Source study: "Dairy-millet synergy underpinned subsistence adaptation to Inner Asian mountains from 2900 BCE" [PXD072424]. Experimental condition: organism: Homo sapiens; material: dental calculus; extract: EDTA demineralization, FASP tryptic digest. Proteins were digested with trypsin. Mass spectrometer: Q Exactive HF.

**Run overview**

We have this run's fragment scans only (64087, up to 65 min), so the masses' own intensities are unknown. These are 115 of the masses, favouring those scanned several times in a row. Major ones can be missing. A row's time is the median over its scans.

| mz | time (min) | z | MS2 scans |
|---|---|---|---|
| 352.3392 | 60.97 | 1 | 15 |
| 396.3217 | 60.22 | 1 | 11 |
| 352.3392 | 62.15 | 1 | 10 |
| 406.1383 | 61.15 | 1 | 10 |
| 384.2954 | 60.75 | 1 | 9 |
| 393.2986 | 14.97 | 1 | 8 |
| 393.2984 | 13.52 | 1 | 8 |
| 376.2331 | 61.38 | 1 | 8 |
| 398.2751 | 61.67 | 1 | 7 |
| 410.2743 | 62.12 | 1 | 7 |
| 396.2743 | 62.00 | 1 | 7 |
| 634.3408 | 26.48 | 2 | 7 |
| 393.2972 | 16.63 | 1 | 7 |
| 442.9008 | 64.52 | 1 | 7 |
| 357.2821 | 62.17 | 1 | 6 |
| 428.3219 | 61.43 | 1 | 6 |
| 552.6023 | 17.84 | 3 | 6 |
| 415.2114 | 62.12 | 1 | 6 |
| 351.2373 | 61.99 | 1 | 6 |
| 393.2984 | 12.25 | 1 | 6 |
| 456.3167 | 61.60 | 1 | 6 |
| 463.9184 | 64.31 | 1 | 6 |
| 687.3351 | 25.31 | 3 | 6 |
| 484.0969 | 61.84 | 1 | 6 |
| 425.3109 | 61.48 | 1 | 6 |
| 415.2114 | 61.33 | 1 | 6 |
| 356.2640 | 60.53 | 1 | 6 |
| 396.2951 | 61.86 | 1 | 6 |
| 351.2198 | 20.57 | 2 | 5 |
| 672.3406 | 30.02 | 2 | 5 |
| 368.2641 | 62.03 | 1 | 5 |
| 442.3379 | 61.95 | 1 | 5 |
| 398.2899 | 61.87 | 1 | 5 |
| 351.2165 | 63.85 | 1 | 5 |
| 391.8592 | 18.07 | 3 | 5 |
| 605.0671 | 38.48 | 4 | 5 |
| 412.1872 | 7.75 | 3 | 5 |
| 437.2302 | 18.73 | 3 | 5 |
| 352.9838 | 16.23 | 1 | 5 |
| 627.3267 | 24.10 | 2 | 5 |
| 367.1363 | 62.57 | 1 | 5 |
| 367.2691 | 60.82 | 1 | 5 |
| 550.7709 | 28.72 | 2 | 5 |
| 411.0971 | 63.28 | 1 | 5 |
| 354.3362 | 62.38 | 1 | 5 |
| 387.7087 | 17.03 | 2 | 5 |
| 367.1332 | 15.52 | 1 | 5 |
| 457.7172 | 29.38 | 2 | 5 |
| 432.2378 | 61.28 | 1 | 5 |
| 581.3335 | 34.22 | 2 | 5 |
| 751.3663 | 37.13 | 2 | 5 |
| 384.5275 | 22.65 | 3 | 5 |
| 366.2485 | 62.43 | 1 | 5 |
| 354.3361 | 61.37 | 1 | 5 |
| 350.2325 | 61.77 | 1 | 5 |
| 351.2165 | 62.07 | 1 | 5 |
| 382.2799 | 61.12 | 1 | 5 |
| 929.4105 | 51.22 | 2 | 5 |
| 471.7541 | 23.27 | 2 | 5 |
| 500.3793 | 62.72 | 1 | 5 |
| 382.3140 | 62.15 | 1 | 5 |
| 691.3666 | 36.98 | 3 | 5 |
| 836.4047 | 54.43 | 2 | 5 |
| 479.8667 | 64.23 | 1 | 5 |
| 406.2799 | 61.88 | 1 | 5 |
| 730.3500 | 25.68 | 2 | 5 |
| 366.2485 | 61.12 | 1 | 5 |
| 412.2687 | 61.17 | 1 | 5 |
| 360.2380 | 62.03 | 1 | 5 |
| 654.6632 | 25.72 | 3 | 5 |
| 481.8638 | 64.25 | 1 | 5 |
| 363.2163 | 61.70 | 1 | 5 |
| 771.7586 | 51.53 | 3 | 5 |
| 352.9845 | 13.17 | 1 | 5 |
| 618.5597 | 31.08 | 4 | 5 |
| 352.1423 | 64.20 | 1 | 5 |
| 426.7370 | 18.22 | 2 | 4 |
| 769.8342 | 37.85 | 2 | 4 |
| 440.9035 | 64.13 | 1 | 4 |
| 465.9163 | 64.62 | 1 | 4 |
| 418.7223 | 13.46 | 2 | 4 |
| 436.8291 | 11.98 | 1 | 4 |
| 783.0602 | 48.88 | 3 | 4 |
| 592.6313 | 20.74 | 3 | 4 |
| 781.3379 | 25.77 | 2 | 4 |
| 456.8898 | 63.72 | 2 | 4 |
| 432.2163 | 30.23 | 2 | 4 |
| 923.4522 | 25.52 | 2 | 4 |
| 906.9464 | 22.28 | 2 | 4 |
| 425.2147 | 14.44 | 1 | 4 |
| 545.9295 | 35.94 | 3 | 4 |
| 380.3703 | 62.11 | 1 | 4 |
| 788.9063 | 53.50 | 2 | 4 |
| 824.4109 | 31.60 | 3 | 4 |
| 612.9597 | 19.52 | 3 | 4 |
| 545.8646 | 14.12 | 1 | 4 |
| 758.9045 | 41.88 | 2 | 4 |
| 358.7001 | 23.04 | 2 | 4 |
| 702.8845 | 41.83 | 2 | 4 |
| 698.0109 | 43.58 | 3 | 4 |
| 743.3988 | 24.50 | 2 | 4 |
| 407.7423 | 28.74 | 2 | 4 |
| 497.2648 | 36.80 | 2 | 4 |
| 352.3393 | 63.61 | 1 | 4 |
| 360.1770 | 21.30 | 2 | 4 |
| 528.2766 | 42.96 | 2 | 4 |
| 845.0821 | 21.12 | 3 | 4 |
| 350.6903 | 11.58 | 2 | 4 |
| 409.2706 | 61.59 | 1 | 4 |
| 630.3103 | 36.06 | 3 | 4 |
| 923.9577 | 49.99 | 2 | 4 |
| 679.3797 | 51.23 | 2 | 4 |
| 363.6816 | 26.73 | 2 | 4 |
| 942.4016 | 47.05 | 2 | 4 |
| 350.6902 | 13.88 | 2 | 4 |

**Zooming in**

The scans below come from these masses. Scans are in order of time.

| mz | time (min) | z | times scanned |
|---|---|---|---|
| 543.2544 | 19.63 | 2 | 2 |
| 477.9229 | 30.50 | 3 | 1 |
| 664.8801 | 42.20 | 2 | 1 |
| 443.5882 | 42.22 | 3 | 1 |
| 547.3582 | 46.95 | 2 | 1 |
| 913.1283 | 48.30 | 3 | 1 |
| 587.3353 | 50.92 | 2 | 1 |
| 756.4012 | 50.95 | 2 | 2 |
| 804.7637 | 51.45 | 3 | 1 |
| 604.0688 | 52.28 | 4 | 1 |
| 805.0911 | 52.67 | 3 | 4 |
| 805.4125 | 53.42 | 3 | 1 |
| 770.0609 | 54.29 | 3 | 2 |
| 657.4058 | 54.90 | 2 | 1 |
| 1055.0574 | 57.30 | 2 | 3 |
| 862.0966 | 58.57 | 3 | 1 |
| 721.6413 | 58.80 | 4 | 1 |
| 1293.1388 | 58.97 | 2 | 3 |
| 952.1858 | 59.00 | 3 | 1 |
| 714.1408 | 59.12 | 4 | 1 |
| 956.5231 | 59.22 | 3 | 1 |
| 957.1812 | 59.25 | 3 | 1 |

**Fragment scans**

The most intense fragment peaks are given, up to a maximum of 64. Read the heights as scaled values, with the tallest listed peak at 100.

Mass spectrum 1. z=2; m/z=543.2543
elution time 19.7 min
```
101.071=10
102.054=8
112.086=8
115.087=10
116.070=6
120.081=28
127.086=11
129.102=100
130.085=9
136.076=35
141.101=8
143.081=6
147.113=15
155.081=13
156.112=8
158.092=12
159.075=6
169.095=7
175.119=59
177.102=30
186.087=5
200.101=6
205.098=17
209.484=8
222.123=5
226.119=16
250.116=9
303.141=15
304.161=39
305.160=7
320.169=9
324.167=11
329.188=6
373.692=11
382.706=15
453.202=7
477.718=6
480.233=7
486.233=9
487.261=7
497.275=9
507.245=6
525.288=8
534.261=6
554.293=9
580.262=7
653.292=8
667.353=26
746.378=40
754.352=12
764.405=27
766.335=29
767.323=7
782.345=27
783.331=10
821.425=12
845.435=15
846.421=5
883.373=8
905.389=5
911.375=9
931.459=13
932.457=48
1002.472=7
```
What each peak is: 102.054 [E immonium], 112.086 [R-NH3 immonium], 120.081 [F immonium], 136.076 [Y immonium], 158.092 [y1-NH3], 175.119 [y1], 303.141 [b2-NH3], 304.161 [y2], 320.169 [b2], 453.202 [y7-NH3(2+)], 580.262 [y4], 653.292 [b5], 754.352 [a6], 766.335 [y6], 782.345 [b6], 905.389 [y7-NH3], 911.375 [b7]
Suggested sequence: YRGEFEER
Confidence: 0.60
Close rivals: anything else [0.40]

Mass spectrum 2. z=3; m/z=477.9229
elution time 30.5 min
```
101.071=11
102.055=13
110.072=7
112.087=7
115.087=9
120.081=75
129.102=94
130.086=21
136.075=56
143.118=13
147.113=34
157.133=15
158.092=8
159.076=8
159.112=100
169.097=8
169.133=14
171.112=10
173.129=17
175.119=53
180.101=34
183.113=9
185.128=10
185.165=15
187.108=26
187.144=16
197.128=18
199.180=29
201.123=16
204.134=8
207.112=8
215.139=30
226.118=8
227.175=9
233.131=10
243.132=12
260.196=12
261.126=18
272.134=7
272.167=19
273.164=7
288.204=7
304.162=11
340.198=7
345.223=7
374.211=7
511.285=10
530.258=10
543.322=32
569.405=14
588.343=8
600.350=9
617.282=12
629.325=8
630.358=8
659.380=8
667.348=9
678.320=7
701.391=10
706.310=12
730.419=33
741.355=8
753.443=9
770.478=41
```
What each peak is: 102.055 [E immonium], 129.102 [y1-H2O], 130.086 [y1-NH3], 147.113 [y1], 187.108 [y2-NH3], 197.128 [b2-CH4SO], 204.134 [y2], 233.131 [a2], 261.126 [b2], 272.167 [y5(2+)], 374.211 [b3], 543.322 [y5], 701.391 [y7]
Suggested sequence: LM(+15.99)IELDGTPNKGK
Confidence: 0.99

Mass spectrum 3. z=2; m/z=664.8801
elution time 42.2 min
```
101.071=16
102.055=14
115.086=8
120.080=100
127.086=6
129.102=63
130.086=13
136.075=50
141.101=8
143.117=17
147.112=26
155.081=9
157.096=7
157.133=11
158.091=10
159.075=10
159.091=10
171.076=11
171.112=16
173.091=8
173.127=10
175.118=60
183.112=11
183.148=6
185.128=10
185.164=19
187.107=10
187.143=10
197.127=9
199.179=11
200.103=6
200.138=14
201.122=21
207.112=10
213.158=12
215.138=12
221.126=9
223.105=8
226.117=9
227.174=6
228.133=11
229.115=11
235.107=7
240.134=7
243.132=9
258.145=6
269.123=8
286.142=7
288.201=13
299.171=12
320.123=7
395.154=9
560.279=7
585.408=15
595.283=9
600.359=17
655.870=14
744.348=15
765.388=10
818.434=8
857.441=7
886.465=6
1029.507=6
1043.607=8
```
What each peak is: 102.055 [a1], 158.091 [y1-NH3], 175.118 [y1], 269.123 [b2-NH3], 288.201 [y2], 585.408 [y5], 600.359 [y10(2+)], 655.870 [p-H2O(2+)], 744.348 [b6], 857.441 [b7], 1043.607 [y9]
Suggested sequence: ERTELDLIALR
Confidence: 0.99

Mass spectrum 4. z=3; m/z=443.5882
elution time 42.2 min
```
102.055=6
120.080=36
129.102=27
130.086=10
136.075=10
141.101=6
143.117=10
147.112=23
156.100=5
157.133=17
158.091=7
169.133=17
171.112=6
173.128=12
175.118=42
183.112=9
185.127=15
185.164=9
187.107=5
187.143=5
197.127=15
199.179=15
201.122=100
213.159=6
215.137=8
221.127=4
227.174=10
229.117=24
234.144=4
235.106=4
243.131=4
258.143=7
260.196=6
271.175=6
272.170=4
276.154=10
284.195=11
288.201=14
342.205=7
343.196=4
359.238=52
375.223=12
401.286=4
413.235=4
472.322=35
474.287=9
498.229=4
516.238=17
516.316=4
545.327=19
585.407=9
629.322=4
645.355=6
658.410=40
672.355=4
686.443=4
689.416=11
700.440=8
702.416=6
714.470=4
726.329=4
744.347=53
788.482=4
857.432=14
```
Same neutral mass as scan 3, at another charge and at about the same time. Recurring here: that scan's b6, b7, y1, y2 and y5.
What each peak is: 102.055 [a1], 158.091 [y1-NH3], 175.118 [y1], 271.175 [y2-NH3], 288.201 [y2], 342.205 [y6-NH3(2+)], 359.238 [y3], 413.235 [DLIA internal], 472.322 [y4], 498.229 [b4-H2O], 516.238 [b4], 585.407 [y5], 629.322 [b5], 744.347 [b6], 857.432 [b7]
Suggested sequence: ERTELDLIALR
Confidence: 0.99

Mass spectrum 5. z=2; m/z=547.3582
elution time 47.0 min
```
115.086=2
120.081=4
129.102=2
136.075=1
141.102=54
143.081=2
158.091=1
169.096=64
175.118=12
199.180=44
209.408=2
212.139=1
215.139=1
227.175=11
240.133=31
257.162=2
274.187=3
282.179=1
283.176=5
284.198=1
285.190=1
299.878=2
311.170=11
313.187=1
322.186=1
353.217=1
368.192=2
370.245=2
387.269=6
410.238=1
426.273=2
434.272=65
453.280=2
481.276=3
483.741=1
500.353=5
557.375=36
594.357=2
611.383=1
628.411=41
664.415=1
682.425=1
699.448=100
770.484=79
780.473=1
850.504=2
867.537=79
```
What each peak is: 115.086 [AA-CO internal], 141.102 [PA-CO internal], 143.081 [AA internal], 158.091 [y1-NH3], 169.096 [PA internal], 175.118 [y1], 199.180 [a2], 227.175 [b2], 240.133 [PAA internal], 257.162 [y2-NH3], 274.187 [y2], 282.179 [LPA internal], 284.198 [GLL internal], 311.170 [PAAA internal], 313.187 [AAGL internal], 353.217 [LPAA internal], 368.192 [PAAAG internal], 370.245 [y3-NH3], 387.269 [y3], 434.272 [y9(2+)], 481.276 [PAAAGL internal], 500.353 [y4], 557.375 [y5], 594.357 [b7], 611.383 [y6-NH3], 628.411 [y6], 682.425 [y7-NH3], 699.448 [y7], 770.484 [y8], 850.504 [y9-NH3], 867.537 [y9]
Suggested sequence: ILPAAAGLLVR
Confidence: 0.99

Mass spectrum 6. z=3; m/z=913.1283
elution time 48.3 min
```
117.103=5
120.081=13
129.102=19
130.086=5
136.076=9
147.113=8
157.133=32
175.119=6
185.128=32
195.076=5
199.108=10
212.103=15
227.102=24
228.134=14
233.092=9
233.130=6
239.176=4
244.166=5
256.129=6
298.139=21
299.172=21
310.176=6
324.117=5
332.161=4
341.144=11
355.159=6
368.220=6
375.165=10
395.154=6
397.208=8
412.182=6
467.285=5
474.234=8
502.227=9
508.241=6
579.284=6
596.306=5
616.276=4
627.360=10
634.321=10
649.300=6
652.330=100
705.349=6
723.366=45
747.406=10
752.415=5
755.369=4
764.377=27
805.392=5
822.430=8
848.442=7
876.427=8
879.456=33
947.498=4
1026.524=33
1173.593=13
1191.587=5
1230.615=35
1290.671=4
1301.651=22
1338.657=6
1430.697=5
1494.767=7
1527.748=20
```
What each peak is: 120.081 [F immonium], 129.102 [y1-H2O], 130.086 [y1-NH3], 136.076 [Y immonium], 147.113 [y1], 157.133 [AI-CO internal], 185.128 [AI internal], 199.108 [y3(2+)], 212.103 [NP internal], 227.102 [PE internal], 228.134 [IN internal], 256.129 [PGT internal], 298.139 [PEA internal], 299.172 [AIN internal], 310.176 [y2], 341.144 [NPE internal], 355.159 [PEAG internal], 397.208 [y3], 412.182 [NPEA internal], 502.227 [PEAGF internal], 634.321 [y6-H2O], 649.300 [PEAGFF internal], 652.330 [y6], 723.366 [y7], 755.369 [y15-H2O(2+)], 764.377 [y15(2+)], 822.430 [y8], 879.456 [y9], 1026.524 [y10], 1173.593 [y11], 1230.615 [y12], 1301.651 [y13], 1430.697 [y14], 1527.748 [y15]
Suggested sequence: QGEDGRLRAINPEAGFFGVAPGTSYK
Confidence: 0.99

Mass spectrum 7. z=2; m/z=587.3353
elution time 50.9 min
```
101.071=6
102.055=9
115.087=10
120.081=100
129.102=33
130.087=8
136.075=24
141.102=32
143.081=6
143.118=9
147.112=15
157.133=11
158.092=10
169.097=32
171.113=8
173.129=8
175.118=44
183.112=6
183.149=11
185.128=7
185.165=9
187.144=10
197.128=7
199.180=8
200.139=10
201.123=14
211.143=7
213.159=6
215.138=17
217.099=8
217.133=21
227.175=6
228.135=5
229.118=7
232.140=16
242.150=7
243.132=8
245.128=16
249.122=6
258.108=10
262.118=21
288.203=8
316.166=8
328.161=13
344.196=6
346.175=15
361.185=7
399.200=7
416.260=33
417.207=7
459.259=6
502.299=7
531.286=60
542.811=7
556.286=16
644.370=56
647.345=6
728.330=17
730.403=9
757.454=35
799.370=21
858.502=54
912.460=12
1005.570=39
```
What each peak is: 102.055 [E immonium], 120.081 [F immonium], 141.102 [a2], 143.118 [LG-CO internal], 158.092 [y1-NH3], 169.097 [b2], 171.113 [LG internal], 175.118 [y1], 187.144 [TL-CO internal], 197.128 [TL-H2O internal], 199.180 [LL-CO internal], 215.138 [TL internal], 217.133 [PF-CO internal], 227.175 [LL internal], 232.140 [y2], 243.132 [LE internal], 245.128 [PF internal], 249.122 [FT internal], 316.166 [b3], 346.175 [PFT internal], 361.185 [y3], 399.200 [b4-H2O], 459.259 [PFTL internal], 531.286 [y5], 542.811 [y10-H2O(2+)], 644.370 [y6], 757.454 [y7], 858.502 [y8], 1005.570 [y9]
Suggested sequence: APFTLLGLEGR
Confidence: 0.99

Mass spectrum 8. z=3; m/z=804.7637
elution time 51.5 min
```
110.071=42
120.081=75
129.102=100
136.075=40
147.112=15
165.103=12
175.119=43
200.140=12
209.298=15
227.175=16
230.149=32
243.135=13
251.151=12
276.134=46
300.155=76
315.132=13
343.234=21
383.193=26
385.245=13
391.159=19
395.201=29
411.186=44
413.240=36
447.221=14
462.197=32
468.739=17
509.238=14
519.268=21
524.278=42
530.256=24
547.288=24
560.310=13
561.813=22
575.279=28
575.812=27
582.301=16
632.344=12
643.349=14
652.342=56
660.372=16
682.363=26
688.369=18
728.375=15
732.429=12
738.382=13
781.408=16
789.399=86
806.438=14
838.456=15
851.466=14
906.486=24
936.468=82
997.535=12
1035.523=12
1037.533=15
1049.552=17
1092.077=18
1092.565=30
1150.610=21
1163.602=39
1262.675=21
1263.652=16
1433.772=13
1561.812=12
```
What each peak is: 110.071 [H immonium], 120.081 [F immonium], 136.075 [Y immonium], 175.119 [y1], 230.149 [b2], 243.135 [LE internal], 251.151 [HL internal], 300.155 [LEG internal], 343.234 [b3], 395.201 [y6(2+)], 413.240 [LEGI internal], 468.739 [y7(2+)], 509.238 [LEEH internal], 519.268 [b9(2+)], 524.278 [y4], 575.812 [b10(2+)], 582.301 [y9(2+)], 652.342 [y5], 682.363 [b12(2+)], 688.369 [y11(2+)], 728.375 [y18(3+)], 738.382 [b6], 781.408 [y13(2+)], 789.399 [y6], 851.466 [b7], 906.486 [y15(2+)], 936.468 [y7], 1035.523 [y17(2+)], 1037.533 [b9], 1049.552 [y8], 1092.077 [y18(2+)], 1150.610 [b10], 1163.602 [y9], 1262.675 [y10], 1561.812 [y13]
Suggested sequence: TKLEEHLEGIVNIFHQYSVR
Confidence: 0.99

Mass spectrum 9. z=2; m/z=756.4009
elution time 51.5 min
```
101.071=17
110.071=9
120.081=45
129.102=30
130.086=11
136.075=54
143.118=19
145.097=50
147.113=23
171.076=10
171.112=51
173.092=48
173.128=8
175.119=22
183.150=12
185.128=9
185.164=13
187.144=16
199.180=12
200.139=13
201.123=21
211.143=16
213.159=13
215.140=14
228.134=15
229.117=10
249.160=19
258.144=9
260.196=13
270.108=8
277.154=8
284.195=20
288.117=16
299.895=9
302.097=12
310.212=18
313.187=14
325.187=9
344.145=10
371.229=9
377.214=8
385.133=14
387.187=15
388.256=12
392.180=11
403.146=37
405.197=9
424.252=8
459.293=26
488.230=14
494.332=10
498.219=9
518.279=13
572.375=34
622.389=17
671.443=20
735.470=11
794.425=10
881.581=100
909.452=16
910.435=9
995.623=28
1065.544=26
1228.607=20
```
What each peak is: 129.102 [y1-H2O], 130.086 [y1-NH3], 136.075 [Y immonium], 143.118 [a2], 147.113 [y1], 171.112 [b2], 258.144 [y2-H2O], 284.195 [b3], 387.187 [y3-H2O], 392.180 [DYL internal], 405.197 [y3], 518.279 [y4], 794.425 [y6], 909.452 [y7], 1065.544 [y9], 1228.607 [y10]
Suggested sequence: VALYGVDYLIEEK
Confidence: 0.99

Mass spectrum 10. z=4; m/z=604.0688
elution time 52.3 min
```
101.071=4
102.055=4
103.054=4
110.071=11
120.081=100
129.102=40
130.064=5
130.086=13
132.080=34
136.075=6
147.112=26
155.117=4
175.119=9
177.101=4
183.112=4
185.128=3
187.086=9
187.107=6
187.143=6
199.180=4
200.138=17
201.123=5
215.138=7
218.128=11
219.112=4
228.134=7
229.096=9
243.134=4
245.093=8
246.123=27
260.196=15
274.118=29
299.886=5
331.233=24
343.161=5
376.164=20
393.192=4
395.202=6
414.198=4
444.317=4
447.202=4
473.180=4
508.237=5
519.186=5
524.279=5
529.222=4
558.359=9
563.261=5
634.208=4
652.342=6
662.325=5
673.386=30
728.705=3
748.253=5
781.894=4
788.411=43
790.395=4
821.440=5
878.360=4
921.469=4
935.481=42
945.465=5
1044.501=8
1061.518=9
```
What each peak is: 101.071 [Q immonium], 102.055 [E immonium], 110.071 [H immonium], 120.081 [F immonium], 136.075 [Y immonium], 175.119 [y1], 395.202 [y6(2+)], 524.279 [y4], 652.342 [y5], 728.705 [y18(3+)], 781.894 [y13(2+)], 1061.518 [b18-H2O(2+)]
Suggested sequence: TKLEEHLEGIVN(+0.98)IFHQYSVR
Confidence: 0.35
Close rivals: TYQQHHEAMKTQIRESLLAK via the M+1 peak [0.15]; anything else [0.50]
Another sequence also explains some of the peaks.

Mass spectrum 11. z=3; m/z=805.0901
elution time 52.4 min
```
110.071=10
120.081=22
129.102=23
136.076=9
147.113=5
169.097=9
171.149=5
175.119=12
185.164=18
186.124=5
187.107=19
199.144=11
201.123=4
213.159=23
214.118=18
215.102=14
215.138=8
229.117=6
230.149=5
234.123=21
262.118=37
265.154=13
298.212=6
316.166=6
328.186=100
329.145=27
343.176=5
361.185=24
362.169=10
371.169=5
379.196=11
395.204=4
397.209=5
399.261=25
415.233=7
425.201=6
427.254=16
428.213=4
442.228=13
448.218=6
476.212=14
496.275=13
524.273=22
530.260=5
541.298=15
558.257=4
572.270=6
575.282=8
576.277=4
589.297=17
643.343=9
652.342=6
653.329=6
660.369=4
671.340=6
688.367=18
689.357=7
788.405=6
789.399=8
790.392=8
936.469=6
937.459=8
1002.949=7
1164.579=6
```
Against scan 8, this peptide measures about 0.98 Da heavier. Recurring here: that scan's b2, y1, y5, y6, y6(2+) and y7. Moved by the same mass: scan 8's y9 to 1164.579.
What each peak is: 110.071 [H immonium], 120.081 [F immonium], 136.076 [Y immonium], 175.119 [y1], 230.149 [b2], 395.204 [y6(2+)], 652.342 [y5], 789.399 [y6], 936.469 [y7], 1164.579 [y9]
Suggested sequence: TKLEEHLEGIVN(+0.98)IFHQYSVR
Confidence: 0.80
Close rivals: anything else [0.20]

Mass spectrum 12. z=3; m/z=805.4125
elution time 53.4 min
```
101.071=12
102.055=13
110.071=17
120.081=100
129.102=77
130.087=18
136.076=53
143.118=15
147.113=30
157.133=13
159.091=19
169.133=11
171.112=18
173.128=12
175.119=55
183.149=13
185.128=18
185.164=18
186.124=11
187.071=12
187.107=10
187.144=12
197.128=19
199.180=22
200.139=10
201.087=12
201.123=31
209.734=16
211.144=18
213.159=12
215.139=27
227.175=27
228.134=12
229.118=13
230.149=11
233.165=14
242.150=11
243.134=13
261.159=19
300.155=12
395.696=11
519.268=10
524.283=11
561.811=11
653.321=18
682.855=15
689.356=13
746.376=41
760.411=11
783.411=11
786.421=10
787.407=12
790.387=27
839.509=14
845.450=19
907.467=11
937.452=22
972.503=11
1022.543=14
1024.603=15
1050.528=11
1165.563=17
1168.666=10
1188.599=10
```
Compared with scan 8, the neutral mass is about 1.95 Da heavier. Recurring here: scan 8's b2, b9(2+), y1 and y4. Moved by the same mass, divided by the ion's charge: scan 8's y9 to 1165.563, y11(2+) to 689.356, y15(2+) to 907.467.
What each peak is: 102.055 [E immonium], 110.071 [H immonium], 120.081 [F immonium], 136.076 [Y immonium], 175.119 [y1], 230.149 [b2], 300.155 [LEG internal], 395.696 [y6(2+)], 519.268 [b9(2+)], 524.283 [y4], 653.321 [y5], 682.855 [b12(2+)], 689.356 [y11(2+)], 790.387 [y6], 907.467 [y15(2+)], 937.452 [y7], 1050.528 [y8], 1165.563 [y9]
Suggested sequence: TKLEEHLEGIVN(+0.98)IFHQ(+0.98)YSVR
Confidence: 0.98

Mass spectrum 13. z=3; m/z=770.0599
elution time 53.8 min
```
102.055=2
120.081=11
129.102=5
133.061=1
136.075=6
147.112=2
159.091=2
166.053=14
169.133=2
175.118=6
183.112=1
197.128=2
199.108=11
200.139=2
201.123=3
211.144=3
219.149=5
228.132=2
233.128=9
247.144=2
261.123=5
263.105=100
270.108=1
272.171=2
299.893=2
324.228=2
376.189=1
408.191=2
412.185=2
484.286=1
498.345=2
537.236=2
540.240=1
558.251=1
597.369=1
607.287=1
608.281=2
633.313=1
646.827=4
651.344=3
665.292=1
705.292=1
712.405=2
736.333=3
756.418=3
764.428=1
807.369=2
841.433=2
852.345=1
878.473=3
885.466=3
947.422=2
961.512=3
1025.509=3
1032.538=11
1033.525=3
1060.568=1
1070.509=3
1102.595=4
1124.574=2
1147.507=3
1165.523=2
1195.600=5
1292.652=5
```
What each peak is: 102.055 [E immonium], 120.081 [b2-NH3(2+)], 175.118 [y1], 484.286 [b4], 597.369 [b5], 633.313 [b11-NH3(2+)], 651.344 [y5], 712.405 [b6], 764.428 [y6], 841.433 [b7], 878.473 [y7], 961.512 [y8-CH4SO], 1025.509 [y8], 1070.509 [b9], 1124.574 [y9]
Suggested sequence: RVEVLDENN(+0.98)LVM(+15.99)NLEFSIR via the M+1 peak
Confidence: 0.50
Close rivals: RVEVLDEN(+0.98)NLVM(+15.99)NLEFSIR via the M+1 peak [0.40]

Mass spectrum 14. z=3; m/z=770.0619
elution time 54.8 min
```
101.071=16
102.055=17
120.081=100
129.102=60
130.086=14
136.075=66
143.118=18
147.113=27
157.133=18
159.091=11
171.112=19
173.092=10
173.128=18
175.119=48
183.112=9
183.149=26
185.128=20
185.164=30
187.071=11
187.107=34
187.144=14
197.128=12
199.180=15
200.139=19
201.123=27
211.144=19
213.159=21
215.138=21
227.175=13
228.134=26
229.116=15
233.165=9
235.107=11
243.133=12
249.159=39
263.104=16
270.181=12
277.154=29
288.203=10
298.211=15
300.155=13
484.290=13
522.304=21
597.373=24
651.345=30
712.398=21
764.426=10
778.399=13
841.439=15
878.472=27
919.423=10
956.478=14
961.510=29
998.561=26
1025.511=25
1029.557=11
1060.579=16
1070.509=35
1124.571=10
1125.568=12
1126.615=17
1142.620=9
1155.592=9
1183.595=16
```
What each peak is: 102.055 [E immonium], 120.081 [b2-NH3(2+)], 175.119 [y1], 288.203 [y2], 484.290 [b4], 522.304 [y4], 597.373 [b5], 651.345 [y5], 712.398 [b6], 764.426 [y6], 841.439 [b7], 878.472 [y7], 956.478 [b8], 961.510 [y8-CH4SO], 1025.511 [y8], 1060.579 [y9-CH4SO], 1070.509 [b9], 1124.571 [y9], 1125.568 [y9 isotope], 1155.592 [a10], 1183.595 [b10]
Suggested sequence: RVEVLDEN(+0.98)NLVM(+15.99)NLEFSIR via the M+1 peak
Confidence: 0.90

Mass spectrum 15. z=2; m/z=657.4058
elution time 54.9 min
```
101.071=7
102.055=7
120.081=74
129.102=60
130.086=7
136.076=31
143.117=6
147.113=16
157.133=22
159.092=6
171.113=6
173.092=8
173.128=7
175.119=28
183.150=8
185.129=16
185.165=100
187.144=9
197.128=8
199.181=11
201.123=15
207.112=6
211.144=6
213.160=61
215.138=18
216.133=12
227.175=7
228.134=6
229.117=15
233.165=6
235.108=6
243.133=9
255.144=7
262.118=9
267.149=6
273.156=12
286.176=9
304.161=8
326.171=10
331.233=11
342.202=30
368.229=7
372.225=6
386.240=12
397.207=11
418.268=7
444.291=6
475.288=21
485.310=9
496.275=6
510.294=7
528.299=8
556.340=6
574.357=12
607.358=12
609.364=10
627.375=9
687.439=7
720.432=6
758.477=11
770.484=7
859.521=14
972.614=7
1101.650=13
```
What each peak is: 102.055 [E immonium], 185.129 [y2-H2O], 185.165 [a2], 213.160 [b2], 255.144 [GSK-H2O internal], 273.156 [GSK internal], 286.176 [LTA internal], 331.233 [y3], 342.202 [b3], 372.225 [VGSK internal], 386.240 [GSKL internal], 418.268 [y4], 475.288 [y5], 556.340 [b5], 574.357 [y6], 609.364 [b6-H2O], 627.375 [b6], 687.439 [y7], 758.477 [y8], 859.521 [y9], 972.614 [y10], 1101.650 [y11]
Suggested sequence: LVELTALVGSKLA
Confidence: 0.99

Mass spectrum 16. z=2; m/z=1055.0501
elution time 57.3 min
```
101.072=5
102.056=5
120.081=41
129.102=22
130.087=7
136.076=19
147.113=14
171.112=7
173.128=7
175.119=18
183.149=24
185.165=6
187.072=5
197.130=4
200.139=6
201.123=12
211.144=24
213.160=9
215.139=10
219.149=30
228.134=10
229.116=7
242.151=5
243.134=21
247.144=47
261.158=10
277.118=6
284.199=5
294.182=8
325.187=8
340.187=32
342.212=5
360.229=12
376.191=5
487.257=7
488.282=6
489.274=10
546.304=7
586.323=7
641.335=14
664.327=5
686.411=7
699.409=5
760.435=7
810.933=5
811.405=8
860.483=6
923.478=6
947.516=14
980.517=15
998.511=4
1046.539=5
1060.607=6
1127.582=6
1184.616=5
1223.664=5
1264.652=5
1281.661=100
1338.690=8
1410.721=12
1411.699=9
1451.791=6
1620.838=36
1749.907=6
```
What each peak is: 102.056 [E immonium], 120.081 [F immonium], 136.076 [Y immonium], 171.112 [LG internal], 173.128 [SL-CO internal], 175.119 [y1], 183.149 [PL-CO internal], 185.165 [VL-CO internal], 197.130 [TL-H2O internal], 201.123 [SL internal], 211.144 [PL internal], 213.160 [VL internal], 215.139 [TL internal], 219.149 [a2], 243.134 [LE internal], 247.144 [b2], 340.187 [LEP internal], 342.212 [b3-H2O], 360.229 [b3], 489.274 [b4], 546.304 [y5], 586.323 [b5], 641.335 [y12(2+)], 699.409 [b6], 760.435 [y7], 810.933 [y15(2+)], 923.478 [y8], 980.517 [y9], 1046.539 [p-NH3(2+)], 1127.582 [y10], 1184.616 [y11], 1264.652 [y12-NH3], 1281.661 [y12], 1410.721 [y13], 1620.838 [b15], 1749.907 [y16]
Suggested sequence: FVLEPLEPGFGYTLGNSLR
Confidence: 0.99

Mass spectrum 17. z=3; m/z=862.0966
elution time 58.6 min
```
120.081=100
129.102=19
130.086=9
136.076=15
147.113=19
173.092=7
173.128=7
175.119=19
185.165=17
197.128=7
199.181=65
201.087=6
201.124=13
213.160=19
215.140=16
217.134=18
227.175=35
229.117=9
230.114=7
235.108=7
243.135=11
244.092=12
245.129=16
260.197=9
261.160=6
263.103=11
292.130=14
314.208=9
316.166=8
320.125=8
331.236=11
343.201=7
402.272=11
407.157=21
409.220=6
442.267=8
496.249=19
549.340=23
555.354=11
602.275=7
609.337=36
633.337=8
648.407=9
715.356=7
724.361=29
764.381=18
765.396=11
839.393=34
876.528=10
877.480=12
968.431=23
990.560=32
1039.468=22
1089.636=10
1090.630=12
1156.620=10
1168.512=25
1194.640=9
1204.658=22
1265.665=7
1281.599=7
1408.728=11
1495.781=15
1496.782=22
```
What each peak is: 120.081 [F immonium], 175.119 [y1], 185.165 [a2], 213.160 [b2], 314.208 [b3], 343.201 [LTQ internal], 409.220 [y3], 442.267 [b4], 496.249 [y4], 555.354 [b5], 609.337 [y5], 724.361 [y6], 839.393 [y7], 968.431 [y8], 1039.468 [y9], 1156.620 [b11], 1168.512 [y10], 1281.599 [y11]
Suggested sequence: VLTQIGTSIQDFIEAEDDLSSFR
Confidence: 0.99

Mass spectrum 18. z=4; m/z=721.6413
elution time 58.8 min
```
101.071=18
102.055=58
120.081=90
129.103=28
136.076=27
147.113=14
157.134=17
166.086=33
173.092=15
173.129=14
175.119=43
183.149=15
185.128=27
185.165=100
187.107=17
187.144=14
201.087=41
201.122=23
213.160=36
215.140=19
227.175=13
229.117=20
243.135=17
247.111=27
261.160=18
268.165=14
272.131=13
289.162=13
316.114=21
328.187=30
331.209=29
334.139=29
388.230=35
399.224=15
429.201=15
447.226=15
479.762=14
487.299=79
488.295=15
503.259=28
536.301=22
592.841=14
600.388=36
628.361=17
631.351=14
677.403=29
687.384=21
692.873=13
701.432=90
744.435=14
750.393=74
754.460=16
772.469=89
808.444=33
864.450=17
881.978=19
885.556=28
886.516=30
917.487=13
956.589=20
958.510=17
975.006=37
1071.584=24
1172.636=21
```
What each peak is: 101.071 [Q immonium], 102.055 [E immonium], 175.119 [y1], 247.111 [b2], 289.162 [y2], 316.114 [AED internal], 388.230 [y3], 429.201 [VEAE internal], 487.299 [y4], 592.841 [b11(2+)], 600.388 [y5], 628.361 [b12(2+)], 692.873 [b13(2+)], 701.432 [y6], 750.393 [b14(2+)], 754.460 [y7-H2O], 772.469 [y7], 864.450 [b16(2+)], 885.556 [y8], 956.589 [y9]
Suggested sequence: VM(+15.99)QSGKP(+15.99)LVIVAEDVEAEALATLVVNR
Confidence: 0.65
Close rivals: anything else [0.35]

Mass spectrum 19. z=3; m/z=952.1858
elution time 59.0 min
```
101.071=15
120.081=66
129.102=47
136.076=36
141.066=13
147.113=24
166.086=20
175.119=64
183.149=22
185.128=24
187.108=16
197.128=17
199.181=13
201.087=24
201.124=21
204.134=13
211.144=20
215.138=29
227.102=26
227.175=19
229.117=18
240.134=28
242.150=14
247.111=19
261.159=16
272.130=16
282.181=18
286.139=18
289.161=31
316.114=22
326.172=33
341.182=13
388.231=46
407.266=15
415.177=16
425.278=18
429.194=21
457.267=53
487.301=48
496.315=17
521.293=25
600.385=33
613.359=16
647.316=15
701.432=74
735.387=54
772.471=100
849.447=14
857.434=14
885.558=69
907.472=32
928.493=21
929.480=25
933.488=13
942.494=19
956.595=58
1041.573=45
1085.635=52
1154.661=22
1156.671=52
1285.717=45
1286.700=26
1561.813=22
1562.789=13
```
What each peak is: 175.119 [y1], 289.161 [y2], 316.114 [AED internal], 388.231 [y3], 487.301 [y4], 600.385 [y5], 701.432 [y6], 772.471 [y7], 885.558 [y8], 956.595 [y9], 1085.635 [y10], 1156.671 [y11], 1285.717 [y12]
Suggested sequence: VMQ(+0.98)SGKPLVIVAEDVEAEALATLVVNR via the M+2 peak
Confidence: 0.50
Close rivals: VMQSGKPLVIVAEDVEAEALATLVVNR via the M+3 peak [0.40]
The 1 Da shift has two readings: isotope or deamidation.

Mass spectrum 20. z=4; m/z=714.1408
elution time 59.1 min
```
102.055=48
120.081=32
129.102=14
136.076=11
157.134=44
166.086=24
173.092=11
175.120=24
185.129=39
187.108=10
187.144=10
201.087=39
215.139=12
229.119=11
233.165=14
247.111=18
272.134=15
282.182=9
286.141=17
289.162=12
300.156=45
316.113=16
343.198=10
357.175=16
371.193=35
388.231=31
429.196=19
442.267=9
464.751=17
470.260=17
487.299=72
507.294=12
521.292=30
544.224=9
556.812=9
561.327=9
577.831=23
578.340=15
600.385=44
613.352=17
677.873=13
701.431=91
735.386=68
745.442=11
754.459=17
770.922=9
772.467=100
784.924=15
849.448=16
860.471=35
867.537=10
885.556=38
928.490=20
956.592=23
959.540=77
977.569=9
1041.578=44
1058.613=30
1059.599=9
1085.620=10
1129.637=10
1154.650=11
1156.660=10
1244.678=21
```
What each peak is: 102.055 [E immonium], 175.120 [y1], 272.134 [y2-NH3], 289.162 [y2], 300.156 [VAE internal], 316.113 [AED internal], 388.231 [y3], 429.196 [VEAE internal], 487.299 [y4], 600.385 [y5], 701.431 [y6], 754.459 [y7-H2O], 772.467 [y7], 867.537 [y8-H2O], 885.556 [y8], 956.592 [y9], 1085.620 [y10], 1156.660 [y11]
Suggested sequence: VMQ(+0.98)SGKPLVIVAEDVEAEALATLVVNR via the M+1 peak
Confidence: 0.50
Close rivals: VMQSGKPLVIVAEDVEAEALATLVVNR via the M+2 peak [0.40]
The 1 Da shift has two readings: isotope or deamidation.

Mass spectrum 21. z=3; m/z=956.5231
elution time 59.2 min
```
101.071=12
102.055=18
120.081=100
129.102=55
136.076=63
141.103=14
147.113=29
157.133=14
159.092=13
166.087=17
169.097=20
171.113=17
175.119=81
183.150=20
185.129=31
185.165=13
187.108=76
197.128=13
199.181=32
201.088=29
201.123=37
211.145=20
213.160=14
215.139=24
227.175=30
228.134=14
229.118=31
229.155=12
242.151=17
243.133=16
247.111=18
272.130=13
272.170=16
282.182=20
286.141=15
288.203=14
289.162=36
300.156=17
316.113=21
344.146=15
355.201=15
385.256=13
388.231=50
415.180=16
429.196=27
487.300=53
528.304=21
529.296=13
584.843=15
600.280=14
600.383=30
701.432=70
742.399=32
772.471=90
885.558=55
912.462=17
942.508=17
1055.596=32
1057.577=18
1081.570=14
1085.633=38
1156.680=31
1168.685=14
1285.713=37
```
What each peak is: 101.071 [Q immonium], 102.055 [E immonium], 175.119 [y1], 247.111 [b2], 289.162 [y2], 300.156 [VAE internal], 316.113 [AED internal], 344.146 [EDV internal], 388.231 [y3], 429.196 [VEAE internal], 487.300 [y4], 584.843 [b11(2+)], 600.383 [y5], 701.432 [y6], 742.399 [b14(2+)], 772.471 [y7], 885.558 [y8], 1085.633 [y10], 1156.680 [y11], 1168.685 [b11], 1285.713 [y12]
Suggested sequence: VM(+15.99)QSGKPLVIVAEDVEAEALATLVVNR
Confidence: 0.95

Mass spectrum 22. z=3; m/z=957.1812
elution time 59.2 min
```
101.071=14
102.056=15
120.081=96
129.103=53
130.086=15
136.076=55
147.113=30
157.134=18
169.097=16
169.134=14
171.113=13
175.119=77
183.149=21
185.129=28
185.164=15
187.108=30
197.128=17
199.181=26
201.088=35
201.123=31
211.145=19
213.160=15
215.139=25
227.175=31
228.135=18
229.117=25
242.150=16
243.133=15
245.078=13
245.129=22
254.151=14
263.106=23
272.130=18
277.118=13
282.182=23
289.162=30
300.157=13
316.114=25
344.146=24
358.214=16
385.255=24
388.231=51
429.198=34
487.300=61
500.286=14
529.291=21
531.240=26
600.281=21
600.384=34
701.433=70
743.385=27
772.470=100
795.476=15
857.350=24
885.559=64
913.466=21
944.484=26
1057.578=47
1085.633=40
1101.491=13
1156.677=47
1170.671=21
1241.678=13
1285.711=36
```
What each peak is: 102.056 [E immonium], 175.119 [y1], 289.162 [y2], 300.157 [VAE internal], 316.114 [AED internal], 344.146 [EDV internal], 388.231 [y3], 429.198 [VEAE internal], 487.300 [y4], 600.384 [y5], 701.433 [y6], 772.470 [y7], 885.559 [y8], 1085.633 [y10], 1156.677 [y11], 1285.711 [y12]
Suggested sequence: VM(+15.99)Q(+0.98)SGKPLVIVAEDVEAEALATLVVNR via the M+1 peak
Confidence: 0.35
Close rivals: VM(+15.99)QSGKPLVIVAEDVEAEALATLVVNR via the M+2 peak [0.30]; VMQSGKP(+15.99)LVIVAEDVEAEALATLVVNR via the M+2 peak [0.20]

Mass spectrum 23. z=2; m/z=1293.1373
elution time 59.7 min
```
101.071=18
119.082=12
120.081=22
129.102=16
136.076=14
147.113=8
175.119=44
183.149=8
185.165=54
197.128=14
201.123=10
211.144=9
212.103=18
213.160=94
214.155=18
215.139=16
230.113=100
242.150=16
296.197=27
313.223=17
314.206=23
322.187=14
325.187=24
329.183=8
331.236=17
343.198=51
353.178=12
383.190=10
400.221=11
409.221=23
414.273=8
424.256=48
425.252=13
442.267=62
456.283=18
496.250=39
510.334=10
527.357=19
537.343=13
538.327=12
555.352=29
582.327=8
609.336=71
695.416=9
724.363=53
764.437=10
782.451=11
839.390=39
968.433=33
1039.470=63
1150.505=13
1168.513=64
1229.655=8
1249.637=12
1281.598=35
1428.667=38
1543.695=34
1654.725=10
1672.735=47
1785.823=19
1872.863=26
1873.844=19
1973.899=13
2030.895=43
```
Compared with scan 17, the neutral mass is about 0.99 Da heavier. Recurring here: scan 17's y4, y5, y6, y7, y8, y9, y10 and y11.
What each peak is: 101.071 [Q immonium], 120.081 [F immonium], 175.119 [y1], 185.165 [a2], 197.128 [LT-H2O internal], 201.123 [SI internal], 212.103 [TQ-H2O internal], 213.160 [b2], 214.155 [QI-CO internal], 215.139 [LT internal], 230.113 [TQ internal], 242.150 [QI internal], 296.197 [b3-H2O], 314.206 [b3], 322.187 [y2], 325.187 [LTQ-H2O internal], 343.198 [LTQ internal], 400.221 [TQIG internal], 409.221 [y3], 414.273 [a4], 424.256 [b4-H2O], 442.267 [b4], 456.283 [LTQI internal], 496.250 [y4], 527.357 [a5], 537.343 [b5-H2O], 538.327 [b5-NH3], 555.352 [b5], 609.336 [y5], 695.416 [b7-H2O], 724.363 [y6], 839.390 [y7], 968.433 [y8], 1039.470 [y9], 1150.505 [y10-H2O], 1168.513 [y10], 1281.598 [y11], 1428.667 [y12], 1543.695 [y13], 1654.725 [y14-H2O], 1672.735 [y14], 1785.823 [y15], 1872.863 [y16], 1973.899 [y17]
Suggested sequence: VLTQIGTSIQ(+0.98)DFIEAEDDLSSFR
Confidence: 0.99

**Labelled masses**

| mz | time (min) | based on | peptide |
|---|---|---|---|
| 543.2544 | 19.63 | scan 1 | YRGEFEER (uncertain) |
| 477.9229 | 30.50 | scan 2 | LM(+15.99)IELDGTPNKGK |
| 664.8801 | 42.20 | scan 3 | ERTELDLIALR |
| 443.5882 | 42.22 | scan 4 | ERTELDLIALR |
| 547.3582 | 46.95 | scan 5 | ILPAAAGLLVR |
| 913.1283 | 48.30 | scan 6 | QGEDGRLRAINPEAGFFGVAPGTSYK |
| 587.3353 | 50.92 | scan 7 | APFTLLGLEGR |
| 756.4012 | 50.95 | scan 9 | VALYGVDYLIEEK |
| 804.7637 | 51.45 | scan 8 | TKLEEHLEGIVNIFHQYSVR |
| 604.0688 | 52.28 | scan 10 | TKLEEHLEGIVN(+0.98)IFHQYSVR (only a guess) |
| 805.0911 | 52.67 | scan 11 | TKLEEHLEGIVN(+0.98)IFHQYSVR (uncertain) |
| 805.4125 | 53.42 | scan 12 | TKLEEHLEGIVN(+0.98)IFHQ(+0.98)YSVR |
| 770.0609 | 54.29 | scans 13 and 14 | RVEVLDEN(+0.98)NLVM(+15.99)NLEFSIR via the M+1 peak |
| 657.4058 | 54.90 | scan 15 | LVELTALVGSKLA |
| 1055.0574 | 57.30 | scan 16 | FVLEPLEPGFGYTLGNSLR |
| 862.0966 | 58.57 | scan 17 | VLTQIGTSIQDFIEAEDDLSSFR |
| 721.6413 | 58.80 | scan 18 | VM(+15.99)QSGKP(+15.99)LVIVAEDVEAEALATLVVNR (uncertain) |
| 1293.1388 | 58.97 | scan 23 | VLTQIGTSIQ(+0.98)DFIEAEDDLSSFR |
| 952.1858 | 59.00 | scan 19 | VMQ(+0.98)SGKPLVIVAEDVEAEALATLVVNR via the M+2 peak (uncertain) |
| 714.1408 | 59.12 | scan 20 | VMQ(+0.98)SGKPLVIVAEDVEAEALATLVVNR via the M+1 peak (uncertain) |
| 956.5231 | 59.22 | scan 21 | VM(+15.99)QSGKPLVIVAEDVEAEALATLVVNR |
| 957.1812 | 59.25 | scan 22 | VM(+15.99)Q(+0.98)SGKPLVIVAEDVEAEALATLVVNR via the M+1 peak (modification uncertain) |